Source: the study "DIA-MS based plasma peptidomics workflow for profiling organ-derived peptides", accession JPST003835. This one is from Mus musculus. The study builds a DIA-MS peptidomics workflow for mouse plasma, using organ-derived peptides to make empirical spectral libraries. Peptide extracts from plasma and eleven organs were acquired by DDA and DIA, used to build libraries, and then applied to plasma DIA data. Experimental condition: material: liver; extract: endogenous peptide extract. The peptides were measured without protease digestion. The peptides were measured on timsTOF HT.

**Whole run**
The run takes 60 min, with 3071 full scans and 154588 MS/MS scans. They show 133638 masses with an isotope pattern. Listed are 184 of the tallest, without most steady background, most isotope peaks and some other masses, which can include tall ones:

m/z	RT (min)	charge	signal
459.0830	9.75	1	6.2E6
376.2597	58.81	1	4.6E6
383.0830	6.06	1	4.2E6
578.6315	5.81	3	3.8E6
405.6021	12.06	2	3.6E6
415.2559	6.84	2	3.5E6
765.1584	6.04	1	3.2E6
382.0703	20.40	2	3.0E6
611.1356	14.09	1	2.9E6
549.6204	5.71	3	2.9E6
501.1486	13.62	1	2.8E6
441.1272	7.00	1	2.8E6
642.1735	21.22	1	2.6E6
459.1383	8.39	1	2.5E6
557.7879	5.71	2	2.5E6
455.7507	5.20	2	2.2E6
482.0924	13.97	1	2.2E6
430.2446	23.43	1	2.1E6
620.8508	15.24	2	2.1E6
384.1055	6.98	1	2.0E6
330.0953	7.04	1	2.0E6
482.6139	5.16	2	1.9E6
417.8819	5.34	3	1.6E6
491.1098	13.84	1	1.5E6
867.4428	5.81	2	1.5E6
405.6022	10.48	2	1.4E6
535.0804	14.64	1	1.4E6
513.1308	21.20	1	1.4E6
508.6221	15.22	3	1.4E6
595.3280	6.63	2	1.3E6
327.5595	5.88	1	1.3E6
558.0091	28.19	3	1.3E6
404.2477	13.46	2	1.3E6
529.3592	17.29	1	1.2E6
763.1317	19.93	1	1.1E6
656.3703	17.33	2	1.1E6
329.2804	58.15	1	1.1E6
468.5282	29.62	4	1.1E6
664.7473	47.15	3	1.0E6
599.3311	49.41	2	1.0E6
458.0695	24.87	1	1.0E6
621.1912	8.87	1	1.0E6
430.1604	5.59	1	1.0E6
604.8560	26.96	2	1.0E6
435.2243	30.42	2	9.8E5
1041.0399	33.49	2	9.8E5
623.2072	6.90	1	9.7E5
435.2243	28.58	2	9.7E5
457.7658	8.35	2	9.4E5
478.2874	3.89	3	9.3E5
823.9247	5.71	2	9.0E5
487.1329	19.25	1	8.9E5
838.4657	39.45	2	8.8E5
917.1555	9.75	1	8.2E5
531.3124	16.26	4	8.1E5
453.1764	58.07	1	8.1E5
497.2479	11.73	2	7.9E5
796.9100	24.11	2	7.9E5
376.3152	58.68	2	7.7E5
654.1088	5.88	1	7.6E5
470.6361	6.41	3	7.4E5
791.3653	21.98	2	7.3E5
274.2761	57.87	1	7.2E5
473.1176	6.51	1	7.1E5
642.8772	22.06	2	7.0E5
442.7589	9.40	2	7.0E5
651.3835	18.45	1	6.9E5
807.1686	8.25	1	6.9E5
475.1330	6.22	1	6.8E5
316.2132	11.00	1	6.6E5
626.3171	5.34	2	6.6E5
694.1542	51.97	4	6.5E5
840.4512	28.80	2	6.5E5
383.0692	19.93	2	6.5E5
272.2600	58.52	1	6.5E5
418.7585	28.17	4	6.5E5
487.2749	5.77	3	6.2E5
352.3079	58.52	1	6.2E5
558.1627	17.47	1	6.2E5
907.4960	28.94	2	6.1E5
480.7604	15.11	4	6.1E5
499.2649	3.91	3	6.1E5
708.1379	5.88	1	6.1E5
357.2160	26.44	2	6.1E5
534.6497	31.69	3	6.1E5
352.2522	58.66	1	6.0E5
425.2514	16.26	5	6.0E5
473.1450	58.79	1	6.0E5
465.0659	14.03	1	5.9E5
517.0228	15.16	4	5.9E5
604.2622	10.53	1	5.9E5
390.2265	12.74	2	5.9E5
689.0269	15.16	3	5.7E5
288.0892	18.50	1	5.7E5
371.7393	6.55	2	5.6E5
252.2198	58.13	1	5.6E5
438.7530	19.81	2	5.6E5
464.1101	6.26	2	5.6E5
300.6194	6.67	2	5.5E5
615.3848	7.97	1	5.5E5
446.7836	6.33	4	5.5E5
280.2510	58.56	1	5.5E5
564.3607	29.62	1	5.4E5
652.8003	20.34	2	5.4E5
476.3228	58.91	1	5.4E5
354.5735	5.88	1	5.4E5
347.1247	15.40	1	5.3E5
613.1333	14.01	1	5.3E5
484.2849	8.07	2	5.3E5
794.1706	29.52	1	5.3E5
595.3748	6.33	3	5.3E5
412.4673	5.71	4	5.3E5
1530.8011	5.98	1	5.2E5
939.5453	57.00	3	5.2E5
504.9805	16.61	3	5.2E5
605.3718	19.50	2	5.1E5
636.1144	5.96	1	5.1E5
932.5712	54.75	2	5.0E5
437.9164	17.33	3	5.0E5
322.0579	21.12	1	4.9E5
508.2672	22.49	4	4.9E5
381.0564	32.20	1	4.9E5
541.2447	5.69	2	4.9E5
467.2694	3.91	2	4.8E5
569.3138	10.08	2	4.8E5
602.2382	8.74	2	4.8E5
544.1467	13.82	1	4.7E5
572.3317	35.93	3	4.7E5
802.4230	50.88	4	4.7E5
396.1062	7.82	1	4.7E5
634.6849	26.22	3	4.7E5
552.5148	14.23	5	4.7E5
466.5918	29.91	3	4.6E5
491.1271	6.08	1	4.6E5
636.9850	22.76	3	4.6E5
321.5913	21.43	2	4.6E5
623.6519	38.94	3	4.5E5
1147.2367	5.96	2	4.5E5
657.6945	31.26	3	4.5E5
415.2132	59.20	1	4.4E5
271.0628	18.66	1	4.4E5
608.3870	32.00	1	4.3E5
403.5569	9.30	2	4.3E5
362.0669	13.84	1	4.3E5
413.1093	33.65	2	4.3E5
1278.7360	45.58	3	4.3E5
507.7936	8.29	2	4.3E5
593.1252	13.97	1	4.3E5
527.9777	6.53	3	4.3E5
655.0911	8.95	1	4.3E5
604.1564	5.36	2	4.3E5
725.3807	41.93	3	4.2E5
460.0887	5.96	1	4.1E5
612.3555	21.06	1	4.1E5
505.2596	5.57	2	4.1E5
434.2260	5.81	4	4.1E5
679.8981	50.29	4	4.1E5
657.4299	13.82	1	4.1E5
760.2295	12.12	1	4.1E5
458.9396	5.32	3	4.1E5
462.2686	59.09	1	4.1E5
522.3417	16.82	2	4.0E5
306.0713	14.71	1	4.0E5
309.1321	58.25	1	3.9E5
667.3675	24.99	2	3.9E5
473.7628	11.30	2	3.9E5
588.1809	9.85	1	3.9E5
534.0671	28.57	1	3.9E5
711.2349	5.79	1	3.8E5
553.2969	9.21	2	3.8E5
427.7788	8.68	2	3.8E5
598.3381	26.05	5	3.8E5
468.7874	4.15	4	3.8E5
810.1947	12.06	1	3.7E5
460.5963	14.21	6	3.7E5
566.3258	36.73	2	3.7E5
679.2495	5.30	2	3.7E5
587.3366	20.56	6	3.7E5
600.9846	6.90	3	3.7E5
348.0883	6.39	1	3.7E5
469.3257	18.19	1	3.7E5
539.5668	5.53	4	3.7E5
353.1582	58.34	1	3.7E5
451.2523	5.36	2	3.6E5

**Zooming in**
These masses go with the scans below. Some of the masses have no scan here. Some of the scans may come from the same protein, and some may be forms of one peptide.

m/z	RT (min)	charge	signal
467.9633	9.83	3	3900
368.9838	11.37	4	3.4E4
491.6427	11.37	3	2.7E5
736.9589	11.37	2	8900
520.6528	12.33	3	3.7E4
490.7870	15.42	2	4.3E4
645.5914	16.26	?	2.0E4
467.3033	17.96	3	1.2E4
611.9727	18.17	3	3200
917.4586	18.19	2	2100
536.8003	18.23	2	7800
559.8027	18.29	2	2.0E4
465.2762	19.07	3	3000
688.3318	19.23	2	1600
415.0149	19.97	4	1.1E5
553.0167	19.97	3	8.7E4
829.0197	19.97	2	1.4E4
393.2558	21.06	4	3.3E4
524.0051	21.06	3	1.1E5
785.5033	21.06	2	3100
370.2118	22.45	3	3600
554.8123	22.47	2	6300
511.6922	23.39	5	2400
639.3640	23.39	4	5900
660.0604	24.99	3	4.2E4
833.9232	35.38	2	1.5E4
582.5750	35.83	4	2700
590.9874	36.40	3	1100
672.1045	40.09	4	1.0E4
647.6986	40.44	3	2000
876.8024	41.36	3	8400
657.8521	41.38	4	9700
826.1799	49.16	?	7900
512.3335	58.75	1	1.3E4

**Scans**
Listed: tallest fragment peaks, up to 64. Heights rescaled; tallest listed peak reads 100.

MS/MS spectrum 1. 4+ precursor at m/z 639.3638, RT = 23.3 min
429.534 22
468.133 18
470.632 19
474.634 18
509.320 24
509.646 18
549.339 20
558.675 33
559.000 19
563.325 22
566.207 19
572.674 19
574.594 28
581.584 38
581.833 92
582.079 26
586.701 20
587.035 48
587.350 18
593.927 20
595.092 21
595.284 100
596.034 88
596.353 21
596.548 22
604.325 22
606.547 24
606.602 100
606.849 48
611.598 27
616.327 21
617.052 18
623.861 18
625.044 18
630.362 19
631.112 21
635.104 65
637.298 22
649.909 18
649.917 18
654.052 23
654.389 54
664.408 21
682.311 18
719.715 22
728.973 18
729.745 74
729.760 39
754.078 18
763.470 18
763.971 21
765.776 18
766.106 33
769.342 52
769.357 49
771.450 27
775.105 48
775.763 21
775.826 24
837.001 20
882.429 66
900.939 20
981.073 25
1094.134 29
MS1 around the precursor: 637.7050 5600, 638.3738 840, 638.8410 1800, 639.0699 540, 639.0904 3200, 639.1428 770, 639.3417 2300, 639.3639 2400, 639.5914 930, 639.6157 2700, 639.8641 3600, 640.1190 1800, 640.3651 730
Plausible peptides:
1) AYVARLSARPKIKAFLSSPEHVN (prob. 90%)
Interpreted peaks:
509.320	b14+++
595.284	y5
596.034	b16+++
625.044	b17+++
635.104	parent-NH3++++
654.052	b18+++
682.311	y6
763.470	b14++
763.971	b14++ 13C
769.342	y7
775.105	b21+++
837.001	b15++
882.429	y8

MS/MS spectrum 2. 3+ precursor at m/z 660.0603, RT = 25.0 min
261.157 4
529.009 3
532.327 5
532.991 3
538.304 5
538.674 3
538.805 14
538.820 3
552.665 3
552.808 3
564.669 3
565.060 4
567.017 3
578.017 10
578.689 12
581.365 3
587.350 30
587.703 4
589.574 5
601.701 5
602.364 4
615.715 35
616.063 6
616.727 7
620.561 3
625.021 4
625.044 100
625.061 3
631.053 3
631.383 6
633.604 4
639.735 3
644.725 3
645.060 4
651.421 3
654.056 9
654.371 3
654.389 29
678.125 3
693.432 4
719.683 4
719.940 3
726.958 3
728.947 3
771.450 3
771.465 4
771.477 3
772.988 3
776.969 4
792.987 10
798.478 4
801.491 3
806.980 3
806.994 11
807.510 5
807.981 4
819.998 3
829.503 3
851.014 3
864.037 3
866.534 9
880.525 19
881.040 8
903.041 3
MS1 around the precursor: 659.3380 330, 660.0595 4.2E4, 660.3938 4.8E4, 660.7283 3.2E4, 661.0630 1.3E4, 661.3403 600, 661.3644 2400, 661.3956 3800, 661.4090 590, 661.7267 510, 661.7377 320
Plausible peptides:
1) SAYVARLSARPKIKAFLS (prob. 60%)
Interpreted peaks:
538.304	b10++
654.056	parent-H2O+++
654.389	parent-NH3+++
771.465	b14++
798.478	b15-NH3++
806.980	b15++
819.998	y15-H2O++
880.525	b16++

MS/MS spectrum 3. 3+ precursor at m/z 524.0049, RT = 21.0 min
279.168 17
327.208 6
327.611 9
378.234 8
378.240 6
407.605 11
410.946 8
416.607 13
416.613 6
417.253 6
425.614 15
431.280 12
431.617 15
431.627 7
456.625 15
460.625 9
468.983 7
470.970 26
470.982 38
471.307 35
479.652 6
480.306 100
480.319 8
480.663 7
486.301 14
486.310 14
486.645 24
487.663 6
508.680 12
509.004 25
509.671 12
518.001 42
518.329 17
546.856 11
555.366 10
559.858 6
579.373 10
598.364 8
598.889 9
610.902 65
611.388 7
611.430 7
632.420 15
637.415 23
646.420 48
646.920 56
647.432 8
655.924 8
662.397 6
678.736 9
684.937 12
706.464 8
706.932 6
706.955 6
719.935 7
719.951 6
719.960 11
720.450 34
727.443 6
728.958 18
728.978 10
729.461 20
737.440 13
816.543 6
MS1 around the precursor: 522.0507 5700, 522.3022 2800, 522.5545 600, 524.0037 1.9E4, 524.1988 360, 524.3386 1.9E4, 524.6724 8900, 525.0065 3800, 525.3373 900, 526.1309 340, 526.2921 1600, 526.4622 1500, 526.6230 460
Plausible peptides:
1) VARLSARPKIKAFL (prob. 99%)
Interpreted peaks:
279.168	y2
327.208	b3
417.253	b8-H2O++
518.001	parent-H2O+++
518.329	parent-NH3+++
546.856	b10++
598.364	b6
610.902	b11++
637.415	b12-H2O++
646.420	b12++
646.920	b12++ 13C
719.951	b13++
727.443	y13-NH3++
737.440	b7-NH3
816.543	y7

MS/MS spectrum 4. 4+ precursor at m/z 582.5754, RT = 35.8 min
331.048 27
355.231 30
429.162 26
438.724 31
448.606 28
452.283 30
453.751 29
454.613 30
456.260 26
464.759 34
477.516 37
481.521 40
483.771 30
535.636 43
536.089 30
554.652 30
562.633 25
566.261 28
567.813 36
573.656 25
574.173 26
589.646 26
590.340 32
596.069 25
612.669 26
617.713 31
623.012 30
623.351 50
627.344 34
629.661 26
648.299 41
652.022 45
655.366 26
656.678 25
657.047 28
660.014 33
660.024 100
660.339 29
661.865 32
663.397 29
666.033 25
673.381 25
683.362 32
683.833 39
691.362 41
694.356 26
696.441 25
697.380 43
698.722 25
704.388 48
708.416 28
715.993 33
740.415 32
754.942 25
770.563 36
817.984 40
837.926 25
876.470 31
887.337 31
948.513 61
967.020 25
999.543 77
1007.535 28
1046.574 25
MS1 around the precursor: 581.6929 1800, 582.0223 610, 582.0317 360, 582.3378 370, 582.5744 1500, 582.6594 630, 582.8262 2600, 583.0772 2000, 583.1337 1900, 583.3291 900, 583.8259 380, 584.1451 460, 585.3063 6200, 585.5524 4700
Plausible peptides:
1) GKNDYVKALPGHLKPFETLLS (prob. 60%)
Interpreted peaks:
438.724	b8++
666.033	b18+++
691.362	y6-H2O
697.380	b13++
876.470	b8
1046.574	b19-NH3++

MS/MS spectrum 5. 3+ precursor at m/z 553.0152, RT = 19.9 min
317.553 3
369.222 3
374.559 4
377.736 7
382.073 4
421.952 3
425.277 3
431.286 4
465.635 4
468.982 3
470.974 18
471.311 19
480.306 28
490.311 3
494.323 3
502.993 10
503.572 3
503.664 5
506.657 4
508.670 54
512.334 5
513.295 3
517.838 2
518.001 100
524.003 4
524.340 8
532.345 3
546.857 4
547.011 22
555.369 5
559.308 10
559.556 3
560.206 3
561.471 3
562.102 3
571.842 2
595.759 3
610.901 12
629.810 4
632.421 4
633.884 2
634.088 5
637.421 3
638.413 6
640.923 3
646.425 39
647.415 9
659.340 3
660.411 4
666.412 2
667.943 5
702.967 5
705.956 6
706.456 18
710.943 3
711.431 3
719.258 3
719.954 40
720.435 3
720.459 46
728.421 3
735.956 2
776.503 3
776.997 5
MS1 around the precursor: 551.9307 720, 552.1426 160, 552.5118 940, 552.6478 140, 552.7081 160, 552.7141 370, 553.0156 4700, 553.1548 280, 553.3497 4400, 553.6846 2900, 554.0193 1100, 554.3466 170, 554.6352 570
Against scan 3, this peptide measures about 87.03 Da heavier. Recurring here: that scan's b10++, b11++, b12++ and b13++.
Plausible peptides:
1) VARLSARPKIKAFLS (prob. 99%)
Interpreted peaks:
369.222	b7-NH3++
377.736	b7++
490.311	b9++
546.857	b10++
547.011	parent-H2O+++
610.901	b11++
637.421	b12-H2O++
646.425	b12++
660.411	y6-H2O
710.943	b13-H2O++
711.431	b13-NH3++
719.954	b13++
720.459	b13++ 13C
776.503	b14++

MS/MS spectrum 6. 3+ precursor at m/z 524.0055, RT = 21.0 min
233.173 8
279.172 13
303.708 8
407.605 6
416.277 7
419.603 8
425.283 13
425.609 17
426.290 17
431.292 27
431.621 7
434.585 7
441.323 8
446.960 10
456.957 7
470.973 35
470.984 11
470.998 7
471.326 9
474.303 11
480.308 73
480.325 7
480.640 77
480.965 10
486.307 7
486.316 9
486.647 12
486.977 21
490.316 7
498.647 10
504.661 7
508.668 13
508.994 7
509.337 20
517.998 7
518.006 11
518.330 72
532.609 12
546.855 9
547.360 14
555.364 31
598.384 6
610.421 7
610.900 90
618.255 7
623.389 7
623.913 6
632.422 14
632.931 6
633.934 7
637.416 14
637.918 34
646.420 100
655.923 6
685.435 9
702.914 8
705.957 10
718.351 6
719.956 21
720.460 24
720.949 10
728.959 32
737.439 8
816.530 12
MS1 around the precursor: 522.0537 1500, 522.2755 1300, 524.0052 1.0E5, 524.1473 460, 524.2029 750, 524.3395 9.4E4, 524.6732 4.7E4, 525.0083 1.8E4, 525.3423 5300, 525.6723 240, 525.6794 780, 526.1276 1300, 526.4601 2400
Same precursor as scan 3 and at about the same time. The peaks in common include scan 3's b10++, b11++, b12++, b13++, y2 and y7.
Plausible peptides:
1) VARLSARPKIKAFL (prob. 90%)
Interpreted peaks:
279.172	y2
490.316	b9++
517.998	parent-H2O+++
518.330	parent-NH3+++
546.855	b10++
610.900	b11++
637.416	b12-H2O++
637.918	b12-NH3++
646.420	b12++
719.956	b13++
720.460	b13++ 13C
737.439	b7-NH3
816.530	y7

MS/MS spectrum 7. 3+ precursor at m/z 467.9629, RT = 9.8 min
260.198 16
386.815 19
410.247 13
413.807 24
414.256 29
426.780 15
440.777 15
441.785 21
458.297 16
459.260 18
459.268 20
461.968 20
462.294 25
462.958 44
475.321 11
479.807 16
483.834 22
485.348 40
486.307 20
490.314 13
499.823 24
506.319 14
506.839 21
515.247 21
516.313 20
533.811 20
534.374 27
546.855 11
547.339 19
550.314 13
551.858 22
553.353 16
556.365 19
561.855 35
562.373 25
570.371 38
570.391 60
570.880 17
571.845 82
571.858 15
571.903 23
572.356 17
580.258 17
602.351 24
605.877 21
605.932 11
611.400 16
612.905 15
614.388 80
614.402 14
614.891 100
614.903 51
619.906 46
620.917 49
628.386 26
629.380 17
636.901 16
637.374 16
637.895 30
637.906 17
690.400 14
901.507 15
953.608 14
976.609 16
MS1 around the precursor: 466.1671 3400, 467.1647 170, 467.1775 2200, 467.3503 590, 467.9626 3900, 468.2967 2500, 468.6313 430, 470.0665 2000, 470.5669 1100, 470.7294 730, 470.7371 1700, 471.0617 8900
Plausible peptides:
1) YVARLSARPKIK (prob. 99%)
Interpreted peaks:
260.198	y2
459.268	b8++
462.294	parent-NH3+++
485.348	y4
561.855	y10-NH3++
570.371	y10++
571.845	b10++
611.400	y11-NH3++
619.906	y11++
628.386	b11++
690.400	b6

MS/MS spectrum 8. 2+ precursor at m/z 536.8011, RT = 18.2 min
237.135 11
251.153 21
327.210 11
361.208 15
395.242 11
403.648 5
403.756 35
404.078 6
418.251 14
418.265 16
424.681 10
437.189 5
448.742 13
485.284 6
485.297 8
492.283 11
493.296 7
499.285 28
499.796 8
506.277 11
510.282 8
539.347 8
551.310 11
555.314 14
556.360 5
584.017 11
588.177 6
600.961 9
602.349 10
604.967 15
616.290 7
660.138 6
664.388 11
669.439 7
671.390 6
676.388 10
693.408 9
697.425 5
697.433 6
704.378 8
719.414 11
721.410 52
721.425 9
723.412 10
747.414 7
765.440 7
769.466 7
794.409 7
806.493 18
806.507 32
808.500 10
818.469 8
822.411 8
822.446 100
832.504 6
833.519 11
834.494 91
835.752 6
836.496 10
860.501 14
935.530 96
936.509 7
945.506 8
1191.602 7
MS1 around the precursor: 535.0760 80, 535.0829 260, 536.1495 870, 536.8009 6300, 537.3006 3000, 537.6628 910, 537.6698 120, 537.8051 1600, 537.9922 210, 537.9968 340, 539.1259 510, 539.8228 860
Plausible peptides:
1) HLGRSLGLYG (prob. 99%)
Interpreted peaks:
251.153	b2
361.208	b7++
499.285	b9++
551.310	b5
664.388	b6
704.378	b7-NH3
721.410	b7
747.414	y7-H2O
822.446	y8
834.494	b8
935.530	y9

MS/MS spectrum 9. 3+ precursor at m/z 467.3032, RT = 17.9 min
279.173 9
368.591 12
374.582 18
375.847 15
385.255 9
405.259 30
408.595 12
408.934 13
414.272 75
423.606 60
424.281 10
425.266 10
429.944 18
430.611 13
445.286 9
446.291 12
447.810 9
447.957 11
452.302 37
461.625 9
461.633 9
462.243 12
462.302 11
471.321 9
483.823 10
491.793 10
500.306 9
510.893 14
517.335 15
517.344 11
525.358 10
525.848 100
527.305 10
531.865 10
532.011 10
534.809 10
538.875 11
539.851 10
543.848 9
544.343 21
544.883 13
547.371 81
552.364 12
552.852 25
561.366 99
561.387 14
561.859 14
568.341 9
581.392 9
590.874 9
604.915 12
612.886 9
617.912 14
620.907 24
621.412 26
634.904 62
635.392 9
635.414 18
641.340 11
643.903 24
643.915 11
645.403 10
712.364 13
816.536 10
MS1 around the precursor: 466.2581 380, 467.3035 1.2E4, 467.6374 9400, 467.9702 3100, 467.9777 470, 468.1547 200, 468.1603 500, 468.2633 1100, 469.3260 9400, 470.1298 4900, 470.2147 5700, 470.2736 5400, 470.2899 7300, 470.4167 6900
Relative to scan 3, the neutral mass is about 170.11 Da lighter. The peaks in common include that scan's y2 and y7. Moved by the same mass, divided by the ion's charge: scan 3's b11++ to 525.848 (b9++ here), b12++ to 561.366 (b10++ here), b13++ to 634.904 (b11++ here).
Plausible peptides:
1) RLSARPKIKAFL (prob. 90%)
Interpreted peaks:
279.173	y2
405.259	b7++
461.625	parent-NH3+++
517.335	b9-NH3++
525.848	b9++
552.364	b10-H2O++
552.852	b10-NH3++
561.366	b10++
634.904	b11++
816.536	y7

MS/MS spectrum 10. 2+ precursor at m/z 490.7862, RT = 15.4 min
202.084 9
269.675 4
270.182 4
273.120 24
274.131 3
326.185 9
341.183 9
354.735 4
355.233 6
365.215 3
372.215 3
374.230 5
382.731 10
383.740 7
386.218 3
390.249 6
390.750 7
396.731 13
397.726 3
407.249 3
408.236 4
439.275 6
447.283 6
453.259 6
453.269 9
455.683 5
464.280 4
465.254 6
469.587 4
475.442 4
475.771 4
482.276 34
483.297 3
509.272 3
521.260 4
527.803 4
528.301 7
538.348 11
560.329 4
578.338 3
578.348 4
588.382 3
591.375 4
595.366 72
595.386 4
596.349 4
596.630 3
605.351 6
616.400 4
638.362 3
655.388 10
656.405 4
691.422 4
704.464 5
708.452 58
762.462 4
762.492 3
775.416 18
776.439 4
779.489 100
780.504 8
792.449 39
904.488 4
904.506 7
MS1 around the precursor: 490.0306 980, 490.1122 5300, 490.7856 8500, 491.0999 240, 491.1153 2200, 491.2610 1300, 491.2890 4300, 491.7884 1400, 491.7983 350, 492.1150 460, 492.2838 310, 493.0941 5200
Plausible peptides:
1) SNAILRHLG (prob. 99%)
Interpreted peaks:
202.084	b2
273.120	b3
326.185	y3
354.735	y6++
390.249	y7++
396.731	b7++
407.249	int(LRH)
453.269	b8++
465.254	y4-NH3
578.338	y5-NH3
595.366	y5
638.362	b6-NH3
655.388	b6
691.422	y6-NH3
708.452	y6
762.462	y7-NH3
775.416	b7-NH3
779.489	y7
792.449	b7

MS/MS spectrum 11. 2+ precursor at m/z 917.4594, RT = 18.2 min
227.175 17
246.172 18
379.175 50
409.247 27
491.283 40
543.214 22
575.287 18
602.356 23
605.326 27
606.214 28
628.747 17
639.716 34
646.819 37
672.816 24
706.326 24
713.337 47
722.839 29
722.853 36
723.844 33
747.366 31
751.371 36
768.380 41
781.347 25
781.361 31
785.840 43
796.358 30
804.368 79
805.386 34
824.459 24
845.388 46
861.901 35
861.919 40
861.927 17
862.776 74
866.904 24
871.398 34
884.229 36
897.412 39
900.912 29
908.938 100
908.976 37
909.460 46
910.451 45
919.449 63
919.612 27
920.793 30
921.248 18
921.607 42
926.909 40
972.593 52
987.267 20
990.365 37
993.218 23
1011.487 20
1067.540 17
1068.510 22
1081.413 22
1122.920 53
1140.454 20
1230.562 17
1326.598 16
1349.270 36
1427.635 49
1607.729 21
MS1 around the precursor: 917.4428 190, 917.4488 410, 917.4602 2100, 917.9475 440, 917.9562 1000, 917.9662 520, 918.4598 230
Plausible peptides:
1) LIYTNYENGKNDYVK (prob. 99%)
Interpreted peaks:
227.175	b2
409.247	y3
491.283	b4
605.326	b5
646.819	b11-H2O++
713.337	b12++
722.839	y12++
751.371	b6-NH3
768.380	b6
804.368	y13++
908.938	parent-NH3++
919.449	y8-H2O
1011.487	b8
1068.510	b9
1326.598	y11-NH3
1427.635	y12-NH3
1607.729	y13

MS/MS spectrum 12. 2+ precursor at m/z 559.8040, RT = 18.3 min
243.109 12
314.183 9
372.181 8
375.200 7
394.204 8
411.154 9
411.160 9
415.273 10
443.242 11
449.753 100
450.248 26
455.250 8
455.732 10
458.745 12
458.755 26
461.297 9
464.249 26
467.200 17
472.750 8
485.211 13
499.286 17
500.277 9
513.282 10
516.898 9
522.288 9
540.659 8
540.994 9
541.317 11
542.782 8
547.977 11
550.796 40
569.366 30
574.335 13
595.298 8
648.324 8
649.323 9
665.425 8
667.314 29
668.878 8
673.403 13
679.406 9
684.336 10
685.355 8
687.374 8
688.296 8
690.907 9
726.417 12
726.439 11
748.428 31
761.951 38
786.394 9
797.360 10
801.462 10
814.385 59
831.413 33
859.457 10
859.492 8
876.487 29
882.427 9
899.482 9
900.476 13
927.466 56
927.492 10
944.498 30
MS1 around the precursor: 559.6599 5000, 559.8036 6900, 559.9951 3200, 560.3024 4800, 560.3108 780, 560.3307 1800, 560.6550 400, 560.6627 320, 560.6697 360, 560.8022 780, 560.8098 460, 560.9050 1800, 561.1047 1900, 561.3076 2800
Plausible peptides:
1) QNQGGKAFIVG (prob. 99%)
Interpreted peaks:
243.109	b2
314.183	int(GGKA)
411.160	b4-NH3
467.200	b5-H2O
472.750	b9++
485.211	b5
513.282	b10-H2O++
522.288	b10++
550.796	parent-H2O++
595.298	b6-H2O
667.314	b7-NH3
684.336	b7
748.428	y8
814.385	b8-NH3
831.413	b8
859.457	y9-NH3
876.487	y9
927.466	b9-NH3
944.498	b9

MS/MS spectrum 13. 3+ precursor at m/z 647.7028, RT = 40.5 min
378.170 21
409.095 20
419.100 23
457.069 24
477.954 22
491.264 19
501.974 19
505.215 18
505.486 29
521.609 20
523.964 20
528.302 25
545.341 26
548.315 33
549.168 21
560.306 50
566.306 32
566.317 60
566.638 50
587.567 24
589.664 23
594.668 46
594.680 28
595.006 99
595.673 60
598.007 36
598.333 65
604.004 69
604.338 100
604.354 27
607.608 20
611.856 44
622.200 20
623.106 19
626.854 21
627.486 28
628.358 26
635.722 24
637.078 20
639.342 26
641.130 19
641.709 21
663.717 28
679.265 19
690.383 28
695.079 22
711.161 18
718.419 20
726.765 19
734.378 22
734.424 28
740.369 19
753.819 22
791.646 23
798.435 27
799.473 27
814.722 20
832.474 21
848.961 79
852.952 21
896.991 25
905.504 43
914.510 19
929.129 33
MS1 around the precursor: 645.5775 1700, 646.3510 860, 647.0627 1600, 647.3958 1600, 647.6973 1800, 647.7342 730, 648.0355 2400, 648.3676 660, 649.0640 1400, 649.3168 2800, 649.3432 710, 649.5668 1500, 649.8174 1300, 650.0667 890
Plausible peptides:
1) DYVKALPGHLKPFETLL (prob. 99%)
Interpreted peaks:
378.170	b3
491.264	b9++
604.338	y5-H2O
611.856	b11++
690.383	b6
718.419	y13++
798.435	b14++
848.961	b15++
896.991	b16-NH3++
905.504	b16++

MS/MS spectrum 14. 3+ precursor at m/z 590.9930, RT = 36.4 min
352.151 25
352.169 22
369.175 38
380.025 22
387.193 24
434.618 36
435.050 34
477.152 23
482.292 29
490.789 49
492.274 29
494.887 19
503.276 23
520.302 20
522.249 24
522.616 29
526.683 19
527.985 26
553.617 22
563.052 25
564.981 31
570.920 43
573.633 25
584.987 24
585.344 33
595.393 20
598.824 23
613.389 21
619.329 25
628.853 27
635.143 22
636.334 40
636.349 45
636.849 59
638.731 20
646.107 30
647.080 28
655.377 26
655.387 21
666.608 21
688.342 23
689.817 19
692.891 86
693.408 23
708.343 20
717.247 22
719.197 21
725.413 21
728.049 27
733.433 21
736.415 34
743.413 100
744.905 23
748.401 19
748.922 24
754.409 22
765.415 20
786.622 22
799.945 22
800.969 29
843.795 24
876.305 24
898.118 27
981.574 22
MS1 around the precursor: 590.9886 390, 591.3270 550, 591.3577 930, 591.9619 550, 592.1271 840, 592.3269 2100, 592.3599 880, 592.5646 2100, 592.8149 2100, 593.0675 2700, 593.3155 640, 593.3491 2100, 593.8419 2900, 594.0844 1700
Plausible peptides:
1) GDLTLYQSNAILRHLG (prob. 90%)
Interpreted peaks:
369.175	b4-H2O
387.193	b4
482.292	y4
490.789	y9++
584.987	parent-H2O+++
636.349	y11++
636.849	y11++ 13C
692.891	y12++
743.413	y13++
799.945	y14++

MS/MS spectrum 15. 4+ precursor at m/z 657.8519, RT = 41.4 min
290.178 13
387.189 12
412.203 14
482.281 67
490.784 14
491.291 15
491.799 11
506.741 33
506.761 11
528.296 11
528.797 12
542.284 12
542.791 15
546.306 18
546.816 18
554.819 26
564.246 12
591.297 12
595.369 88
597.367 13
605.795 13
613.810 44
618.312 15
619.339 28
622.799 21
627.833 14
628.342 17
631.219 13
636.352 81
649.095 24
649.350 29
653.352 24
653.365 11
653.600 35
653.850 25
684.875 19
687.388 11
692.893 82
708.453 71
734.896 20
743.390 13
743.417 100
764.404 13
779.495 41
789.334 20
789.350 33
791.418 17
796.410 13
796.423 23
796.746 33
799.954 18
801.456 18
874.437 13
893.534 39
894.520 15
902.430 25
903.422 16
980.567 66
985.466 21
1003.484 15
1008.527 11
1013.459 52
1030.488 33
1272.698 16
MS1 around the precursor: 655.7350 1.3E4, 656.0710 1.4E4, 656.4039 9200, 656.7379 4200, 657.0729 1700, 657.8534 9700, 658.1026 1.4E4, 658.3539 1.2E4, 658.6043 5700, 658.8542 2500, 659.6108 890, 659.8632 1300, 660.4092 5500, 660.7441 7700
Compared with scan 14, the neutral mass is about 857.42 Da heavier. The peaks in common include that scan's y4, y9++, y11++, y12++ and y14++.
Plausible peptides:
1) QLPKFEDGDLTLYQSNAILRHLG (prob. 99%)
Interpreted peaks:
387.189	int(GDLT)
482.281	y4
490.784	y9++
491.291	int(LTLY)
506.741	b9-H2O++
546.306	y10-NH3++
554.819	y10++
595.369	y5
613.810	b11-H2O++
627.833	y11-NH3++
636.352	y11++
653.352	parent-H2O++++
653.600	parent-NH3++++
653.850	parent-NH3++++ 13C
692.893	y12++
708.453	y6
734.896	y13-NH3++
743.417	b6
779.495	y7
796.423	y21+++
799.954	y14++
893.534	y8
980.567	y9
1008.527	b18-H2O++
1013.459	b9-NH3
1030.488	b9

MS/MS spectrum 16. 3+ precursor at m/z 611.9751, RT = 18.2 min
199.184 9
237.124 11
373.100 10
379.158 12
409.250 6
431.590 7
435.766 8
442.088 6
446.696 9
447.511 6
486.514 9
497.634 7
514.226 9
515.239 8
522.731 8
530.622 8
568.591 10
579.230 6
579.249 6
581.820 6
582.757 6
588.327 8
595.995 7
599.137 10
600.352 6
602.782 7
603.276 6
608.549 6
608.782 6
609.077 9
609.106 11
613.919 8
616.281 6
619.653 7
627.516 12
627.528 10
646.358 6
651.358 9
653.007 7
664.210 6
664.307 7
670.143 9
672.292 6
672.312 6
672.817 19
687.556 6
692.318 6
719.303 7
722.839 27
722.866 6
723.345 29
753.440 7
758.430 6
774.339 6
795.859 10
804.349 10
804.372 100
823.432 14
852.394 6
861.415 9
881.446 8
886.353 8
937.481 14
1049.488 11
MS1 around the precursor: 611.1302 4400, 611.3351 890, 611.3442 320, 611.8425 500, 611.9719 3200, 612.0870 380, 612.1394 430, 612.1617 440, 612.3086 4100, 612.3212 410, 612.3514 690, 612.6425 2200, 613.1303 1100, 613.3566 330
Same neutral mass as scan 11, in a different charge state and at about the same time. Shared peaks include scan 11's y3, y12++ and y13++.
Plausible peptides:
1) LIYTNYENGKNDYVK (prob. 90%)
Interpreted peaks:
199.184	a2
409.250	y3
672.312	y11++
722.839	y12++
723.345	y12++ 13C
795.859	y13-NH3++
804.372	y13++
823.432	y7
852.394	y14-NH3++
937.481	y8
1049.488	y9-NH3

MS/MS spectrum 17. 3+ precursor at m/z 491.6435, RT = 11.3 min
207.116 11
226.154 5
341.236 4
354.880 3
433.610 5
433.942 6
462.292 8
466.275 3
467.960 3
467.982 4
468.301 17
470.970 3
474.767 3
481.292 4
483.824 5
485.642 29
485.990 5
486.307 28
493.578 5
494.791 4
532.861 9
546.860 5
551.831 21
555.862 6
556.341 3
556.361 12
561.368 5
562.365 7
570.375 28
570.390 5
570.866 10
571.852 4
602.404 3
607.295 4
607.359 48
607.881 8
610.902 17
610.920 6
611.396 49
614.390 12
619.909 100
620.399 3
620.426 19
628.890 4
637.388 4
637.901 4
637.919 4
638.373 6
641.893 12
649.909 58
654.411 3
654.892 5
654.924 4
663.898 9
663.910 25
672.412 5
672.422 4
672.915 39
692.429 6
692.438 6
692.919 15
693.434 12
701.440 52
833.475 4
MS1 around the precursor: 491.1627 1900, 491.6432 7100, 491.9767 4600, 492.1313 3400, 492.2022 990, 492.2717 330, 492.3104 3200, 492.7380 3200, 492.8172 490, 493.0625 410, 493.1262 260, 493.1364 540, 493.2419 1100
Relative to scan 7, the neutral mass is about 71.04 Da heavier. The peaks in common include that scan's y10++ and y11++. Moved by the same mass, divided by the ion's charge: that scan's b8++ to 494.791 (b9++ here), b10++ to 607.359 (b11++ here), b11++ to 663.910 (b12++ here).
Plausible peptides:
1) AYVARLSARPKIK (prob. 99%)
Interpreted peaks:
207.116	a2
226.154	int(PK)
467.960	y12+++
485.642	parent-H2O+++
494.791	b9++
561.368	y10-H2O++
570.375	y10++
607.359	b11++
610.902	y11-H2O++
611.396	y11-NH3++
619.909	y11++
654.892	b12-H2O++
663.910	b12++
692.429	y12-H2O++
692.919	y12-NH3++
701.440	y12++

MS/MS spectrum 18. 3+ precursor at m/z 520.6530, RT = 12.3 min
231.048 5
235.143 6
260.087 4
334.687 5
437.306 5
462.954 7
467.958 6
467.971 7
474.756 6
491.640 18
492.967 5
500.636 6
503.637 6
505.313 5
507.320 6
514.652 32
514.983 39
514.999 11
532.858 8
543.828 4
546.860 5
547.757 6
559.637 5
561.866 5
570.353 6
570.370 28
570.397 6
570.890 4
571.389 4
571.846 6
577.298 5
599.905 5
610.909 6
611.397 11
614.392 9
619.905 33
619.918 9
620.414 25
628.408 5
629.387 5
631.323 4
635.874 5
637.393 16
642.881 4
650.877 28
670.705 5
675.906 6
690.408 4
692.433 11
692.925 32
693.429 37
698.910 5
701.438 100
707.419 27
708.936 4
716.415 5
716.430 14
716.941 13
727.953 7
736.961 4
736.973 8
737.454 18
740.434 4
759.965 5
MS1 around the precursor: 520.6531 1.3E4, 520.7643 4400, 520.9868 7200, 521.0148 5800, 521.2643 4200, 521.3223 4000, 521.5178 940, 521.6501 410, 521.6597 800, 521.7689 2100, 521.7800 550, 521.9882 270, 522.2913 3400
Against scan 17, the neutral mass is about 87.03 Da heavier. The peaks in common include that scan's y10++, y11++, y12++ and y12+++. Moved by the same mass, divided by the ion's charge: that scan's b11++ to 650.877 (b12++ here), b12++ to 707.419 (b13++ here).
Plausible peptides:
1) SAYVARLSARPKIK (prob. 90%)
Interpreted peaks:
467.958	y12+++
491.640	y13+++
514.652	parent-H2O+++
514.983	parent-H2O+++ 13C
570.370	y10++
611.397	y11-NH3++
619.905	y11++
631.323	b6-NH3
650.877	b12++
692.433	y12-H2O++
692.925	y12-NH3++
693.429	y12-NH3++ 13C
698.910	b13-NH3++
701.438	y12++
707.419	b13++
727.953	y13-H2O++
736.961	y13++

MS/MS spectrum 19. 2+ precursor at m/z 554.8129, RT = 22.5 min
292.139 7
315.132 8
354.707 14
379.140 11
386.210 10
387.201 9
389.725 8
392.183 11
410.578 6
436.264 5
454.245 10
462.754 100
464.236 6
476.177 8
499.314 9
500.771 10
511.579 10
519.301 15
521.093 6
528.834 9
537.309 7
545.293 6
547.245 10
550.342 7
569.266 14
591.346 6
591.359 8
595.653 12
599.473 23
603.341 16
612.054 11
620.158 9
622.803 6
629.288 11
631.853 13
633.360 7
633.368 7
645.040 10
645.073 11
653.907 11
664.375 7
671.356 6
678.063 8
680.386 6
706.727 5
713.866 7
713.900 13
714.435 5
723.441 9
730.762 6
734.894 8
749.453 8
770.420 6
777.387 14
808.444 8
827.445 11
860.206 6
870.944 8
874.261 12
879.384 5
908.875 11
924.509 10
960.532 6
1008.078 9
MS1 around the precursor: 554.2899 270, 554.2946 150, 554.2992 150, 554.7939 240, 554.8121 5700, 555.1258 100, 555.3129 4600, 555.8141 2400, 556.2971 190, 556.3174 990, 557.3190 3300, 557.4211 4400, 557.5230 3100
Plausible peptides:
1) ALPGHLKPFE (prob. 99%)
Interpreted peaks:
292.139	int(PGH)
392.183	y3
454.245	y8-NH3++
462.754	y8++
519.301	y9++
633.360	y5
770.420	y6
827.445	y7
924.509	y8

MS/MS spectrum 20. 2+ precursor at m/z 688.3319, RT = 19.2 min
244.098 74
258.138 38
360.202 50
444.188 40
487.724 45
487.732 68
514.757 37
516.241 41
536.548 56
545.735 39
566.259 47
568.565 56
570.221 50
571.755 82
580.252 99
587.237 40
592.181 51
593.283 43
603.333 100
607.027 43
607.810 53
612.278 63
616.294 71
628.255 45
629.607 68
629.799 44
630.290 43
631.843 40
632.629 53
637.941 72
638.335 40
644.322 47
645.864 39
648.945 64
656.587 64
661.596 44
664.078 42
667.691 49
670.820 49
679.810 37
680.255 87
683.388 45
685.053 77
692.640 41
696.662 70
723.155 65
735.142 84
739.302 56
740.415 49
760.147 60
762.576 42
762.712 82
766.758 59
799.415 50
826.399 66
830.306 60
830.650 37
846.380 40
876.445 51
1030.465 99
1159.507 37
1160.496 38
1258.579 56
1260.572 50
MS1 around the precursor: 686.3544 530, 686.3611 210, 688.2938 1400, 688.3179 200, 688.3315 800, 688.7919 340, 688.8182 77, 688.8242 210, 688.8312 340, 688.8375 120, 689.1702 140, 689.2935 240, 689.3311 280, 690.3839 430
Plausible peptides:
1) ADQGQSWKEEVV (prob. 98%)
Interpreted peaks:
570.221	b6-NH3
580.252	b10++
587.237	b6
603.333	y5
629.799	b11++
679.810	parent-NH3++
876.445	y7
1030.465	b9
1159.507	b10
1258.579	b11

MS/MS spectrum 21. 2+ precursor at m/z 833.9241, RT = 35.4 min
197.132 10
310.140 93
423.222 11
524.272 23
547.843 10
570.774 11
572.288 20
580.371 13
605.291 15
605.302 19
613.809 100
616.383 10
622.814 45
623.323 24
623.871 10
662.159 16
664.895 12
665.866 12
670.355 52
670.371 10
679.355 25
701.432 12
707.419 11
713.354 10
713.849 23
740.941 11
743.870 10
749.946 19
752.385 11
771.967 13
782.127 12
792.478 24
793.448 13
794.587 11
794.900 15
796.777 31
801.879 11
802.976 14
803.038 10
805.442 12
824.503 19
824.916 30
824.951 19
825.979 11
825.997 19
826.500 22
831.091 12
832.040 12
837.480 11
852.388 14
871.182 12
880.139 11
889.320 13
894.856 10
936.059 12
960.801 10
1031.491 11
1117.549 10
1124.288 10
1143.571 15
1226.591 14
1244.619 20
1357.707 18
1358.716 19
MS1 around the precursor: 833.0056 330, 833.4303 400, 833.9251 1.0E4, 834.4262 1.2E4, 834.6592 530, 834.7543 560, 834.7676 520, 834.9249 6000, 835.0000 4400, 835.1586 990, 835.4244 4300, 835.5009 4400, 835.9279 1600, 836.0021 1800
Plausible peptides:
1) QLPKFEDGDLTLYQ (prob. 90%)
Interpreted peaks:
310.140	y2
423.222	y3
524.272	y4
572.288	b10++
613.809	b11-H2O++
622.814	b11++
670.355	b12-H2O++
679.355	b12++
713.354	y12++
752.385	y6
824.916	parent-H2O++
1143.571	b10
1226.591	b11-H2O
1244.619	b11
1357.707	b12
1358.716	b12 13C

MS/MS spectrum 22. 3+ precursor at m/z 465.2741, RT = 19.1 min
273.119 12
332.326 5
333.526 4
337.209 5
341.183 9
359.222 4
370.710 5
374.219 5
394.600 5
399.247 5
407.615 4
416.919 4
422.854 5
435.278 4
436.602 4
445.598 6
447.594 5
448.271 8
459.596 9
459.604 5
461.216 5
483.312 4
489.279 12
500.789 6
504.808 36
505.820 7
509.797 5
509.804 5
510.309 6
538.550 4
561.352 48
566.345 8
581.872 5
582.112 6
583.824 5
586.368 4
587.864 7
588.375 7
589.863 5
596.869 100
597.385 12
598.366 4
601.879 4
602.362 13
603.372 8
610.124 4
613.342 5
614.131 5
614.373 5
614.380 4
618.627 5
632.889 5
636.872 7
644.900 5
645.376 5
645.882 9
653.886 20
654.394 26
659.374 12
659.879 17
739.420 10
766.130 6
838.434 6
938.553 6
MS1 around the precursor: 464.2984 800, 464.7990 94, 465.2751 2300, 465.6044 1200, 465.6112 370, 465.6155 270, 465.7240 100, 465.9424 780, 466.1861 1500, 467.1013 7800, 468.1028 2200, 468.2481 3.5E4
Against scan 10, the neutral mass is about 413.24 Da heavier. Shared peaks include that scan's b3. Shifted by that mass, divided by the ion's charge: that scan's b8++ to 659.879 (b12++ here), y3 to 739.420 (y7 here), y6++ to 561.352 (y10++ here), y7++ to 596.869 (y11++ here).
Plausible peptides:
1) SNAILRHLGRSLG (prob. 99%)
Interpreted peaks:
273.119	b3
448.271	y8++
459.596	parent-NH3+++
489.279	y5
504.808	y9++
561.352	y10++
587.864	y11-H2O++
596.869	y11++
602.362	y6
645.376	y12-NH3++
653.886	y12++
659.879	b12++
739.420	y7

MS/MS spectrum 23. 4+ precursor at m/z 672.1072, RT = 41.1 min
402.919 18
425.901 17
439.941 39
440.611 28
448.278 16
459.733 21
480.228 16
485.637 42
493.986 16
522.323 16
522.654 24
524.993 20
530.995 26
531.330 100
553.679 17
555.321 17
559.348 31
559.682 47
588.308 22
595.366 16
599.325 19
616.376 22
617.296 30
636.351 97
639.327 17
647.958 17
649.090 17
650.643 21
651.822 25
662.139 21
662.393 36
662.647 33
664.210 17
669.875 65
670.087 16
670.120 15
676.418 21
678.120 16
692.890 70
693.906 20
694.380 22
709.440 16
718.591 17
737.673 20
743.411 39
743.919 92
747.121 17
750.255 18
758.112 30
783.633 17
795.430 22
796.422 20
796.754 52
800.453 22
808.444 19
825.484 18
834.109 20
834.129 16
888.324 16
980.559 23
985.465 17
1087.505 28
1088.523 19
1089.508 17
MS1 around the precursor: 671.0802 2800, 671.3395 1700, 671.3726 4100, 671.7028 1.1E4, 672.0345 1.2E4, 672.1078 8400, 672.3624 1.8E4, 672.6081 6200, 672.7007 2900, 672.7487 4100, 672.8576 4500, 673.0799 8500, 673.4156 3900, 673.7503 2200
Compared with scan 15, this peptide measures about 57.02 Da heavier. Shared peaks include scan 15's y5, y9, y11++, y12++ and y21+++. Moved by the same mass: scan 15's b9 to 1087.505 (b10 here).
Plausible peptides:
1) GQLPKFEDGDLTLYQSNAILRHLG (prob. 90%)
Interpreted peaks:
595.366	y5
636.351	y11++
692.890	y12++
743.411	y13++
796.422	y21+++
796.754	y21+++ 13C
834.109	y22+++
980.559	y9
1087.505	b10

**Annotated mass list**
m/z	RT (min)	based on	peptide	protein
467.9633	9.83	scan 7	YVARLSARPKIK	Gstp1 (or a close relative)
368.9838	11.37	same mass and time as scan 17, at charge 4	AYVARLSARPKIK	Gstp1 (or a close relative)
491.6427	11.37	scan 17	AYVARLSARPKIK	Gstp1 (or a close relative)
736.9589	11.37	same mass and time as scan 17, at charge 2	AYVARLSARPKIK	Gstp1 (or a close relative)
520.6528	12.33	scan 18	SAYVARLSARPKIK	Gstp1 (or a close relative)
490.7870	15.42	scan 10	SNAILRHLG	Gstp1 (or a close relative)
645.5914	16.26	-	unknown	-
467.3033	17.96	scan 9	RLSARPKIKAFL	Gstp1 (or a close relative)
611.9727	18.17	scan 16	LIYTNYENGKNDYVK	Gstp1
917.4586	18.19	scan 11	LIYTNYENGKNDYVK	Gstp1
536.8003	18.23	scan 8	HLGRSLGLYG	Gstp1 (or a close relative)
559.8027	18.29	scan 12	QNQGGKAFIVG	Gstp1 (or a close relative)
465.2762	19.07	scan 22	SNAILRHLGRSLG	Gstp1 (or a close relative)
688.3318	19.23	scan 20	ADQGQSWKEEVV	Gstp1 (or a close relative)
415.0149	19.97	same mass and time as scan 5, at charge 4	VARLSARPKIKAFLS	Gstp1 (or a close relative)
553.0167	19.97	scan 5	VARLSARPKIKAFLS	Gstp1 (or a close relative)
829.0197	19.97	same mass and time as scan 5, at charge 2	VARLSARPKIKAFLS	Gstp1 (or a close relative)
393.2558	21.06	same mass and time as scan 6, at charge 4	VARLSARPKIKAFL	Gstp1 (or a close relative)
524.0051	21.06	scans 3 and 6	VARLSARPKIKAFL	Gstp1 (or a close relative)
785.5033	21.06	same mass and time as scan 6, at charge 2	VARLSARPKIKAFL	Gstp1 (or a close relative)
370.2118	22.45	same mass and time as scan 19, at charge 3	ALPGHLKPFE	Gstp1 (or a close relative)
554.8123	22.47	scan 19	ALPGHLKPFE	Gstp1 (or a close relative)
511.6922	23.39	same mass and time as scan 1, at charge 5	AYVARLSARPKIKAFLSSPEHVN	Gstp1 (or a close relative)
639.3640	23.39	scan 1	AYVARLSARPKIKAFLSSPEHVN	Gstp1 (or a close relative)
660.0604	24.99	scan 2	SAYVARLSARPKIKAFLS (uncertain)	Gstp1 (or a close relative), if the peptide is right
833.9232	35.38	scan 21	QLPKFEDGDLTLYQ	Gstp1 (or a close relative)
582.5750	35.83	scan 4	GKNDYVKALPGHLKPFETLLS (uncertain)	Gstp1 (or a close relative), if the peptide is right
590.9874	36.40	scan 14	GDLTLYQSNAILRHLG	Gstp1 (or a close relative)
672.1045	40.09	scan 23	GQLPKFEDGDLTLYQSNAILRHLG	Gstp1 (or a close relative)
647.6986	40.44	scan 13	DYVKALPGHLKPFETLL	Gstp1 (or a close relative)
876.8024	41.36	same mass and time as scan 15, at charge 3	QLPKFEDGDLTLYQSNAILRHLG	Gstp1 (or a close relative)
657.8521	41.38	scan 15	QLPKFEDGDLTLYQSNAILRHLG	Gstp1 (or a close relative)
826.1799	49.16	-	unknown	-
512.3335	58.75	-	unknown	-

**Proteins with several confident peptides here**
- Scans 1, 3, 5, 6, 7, 8, 9, 10, 11, 12, 13, 14, 15, 16, 17, 18, 19, 20, 21, 22 and 23: 19 peptides of Glutathione S-transferase P 1 (Gstp1, P19157). These scans cover residues 23-34, 51-81, 107-134, 136-146 and 178-201 of its 210 residues. 18 of the peptides could also come from a close relative. Scans 2 and 4 may belong here too.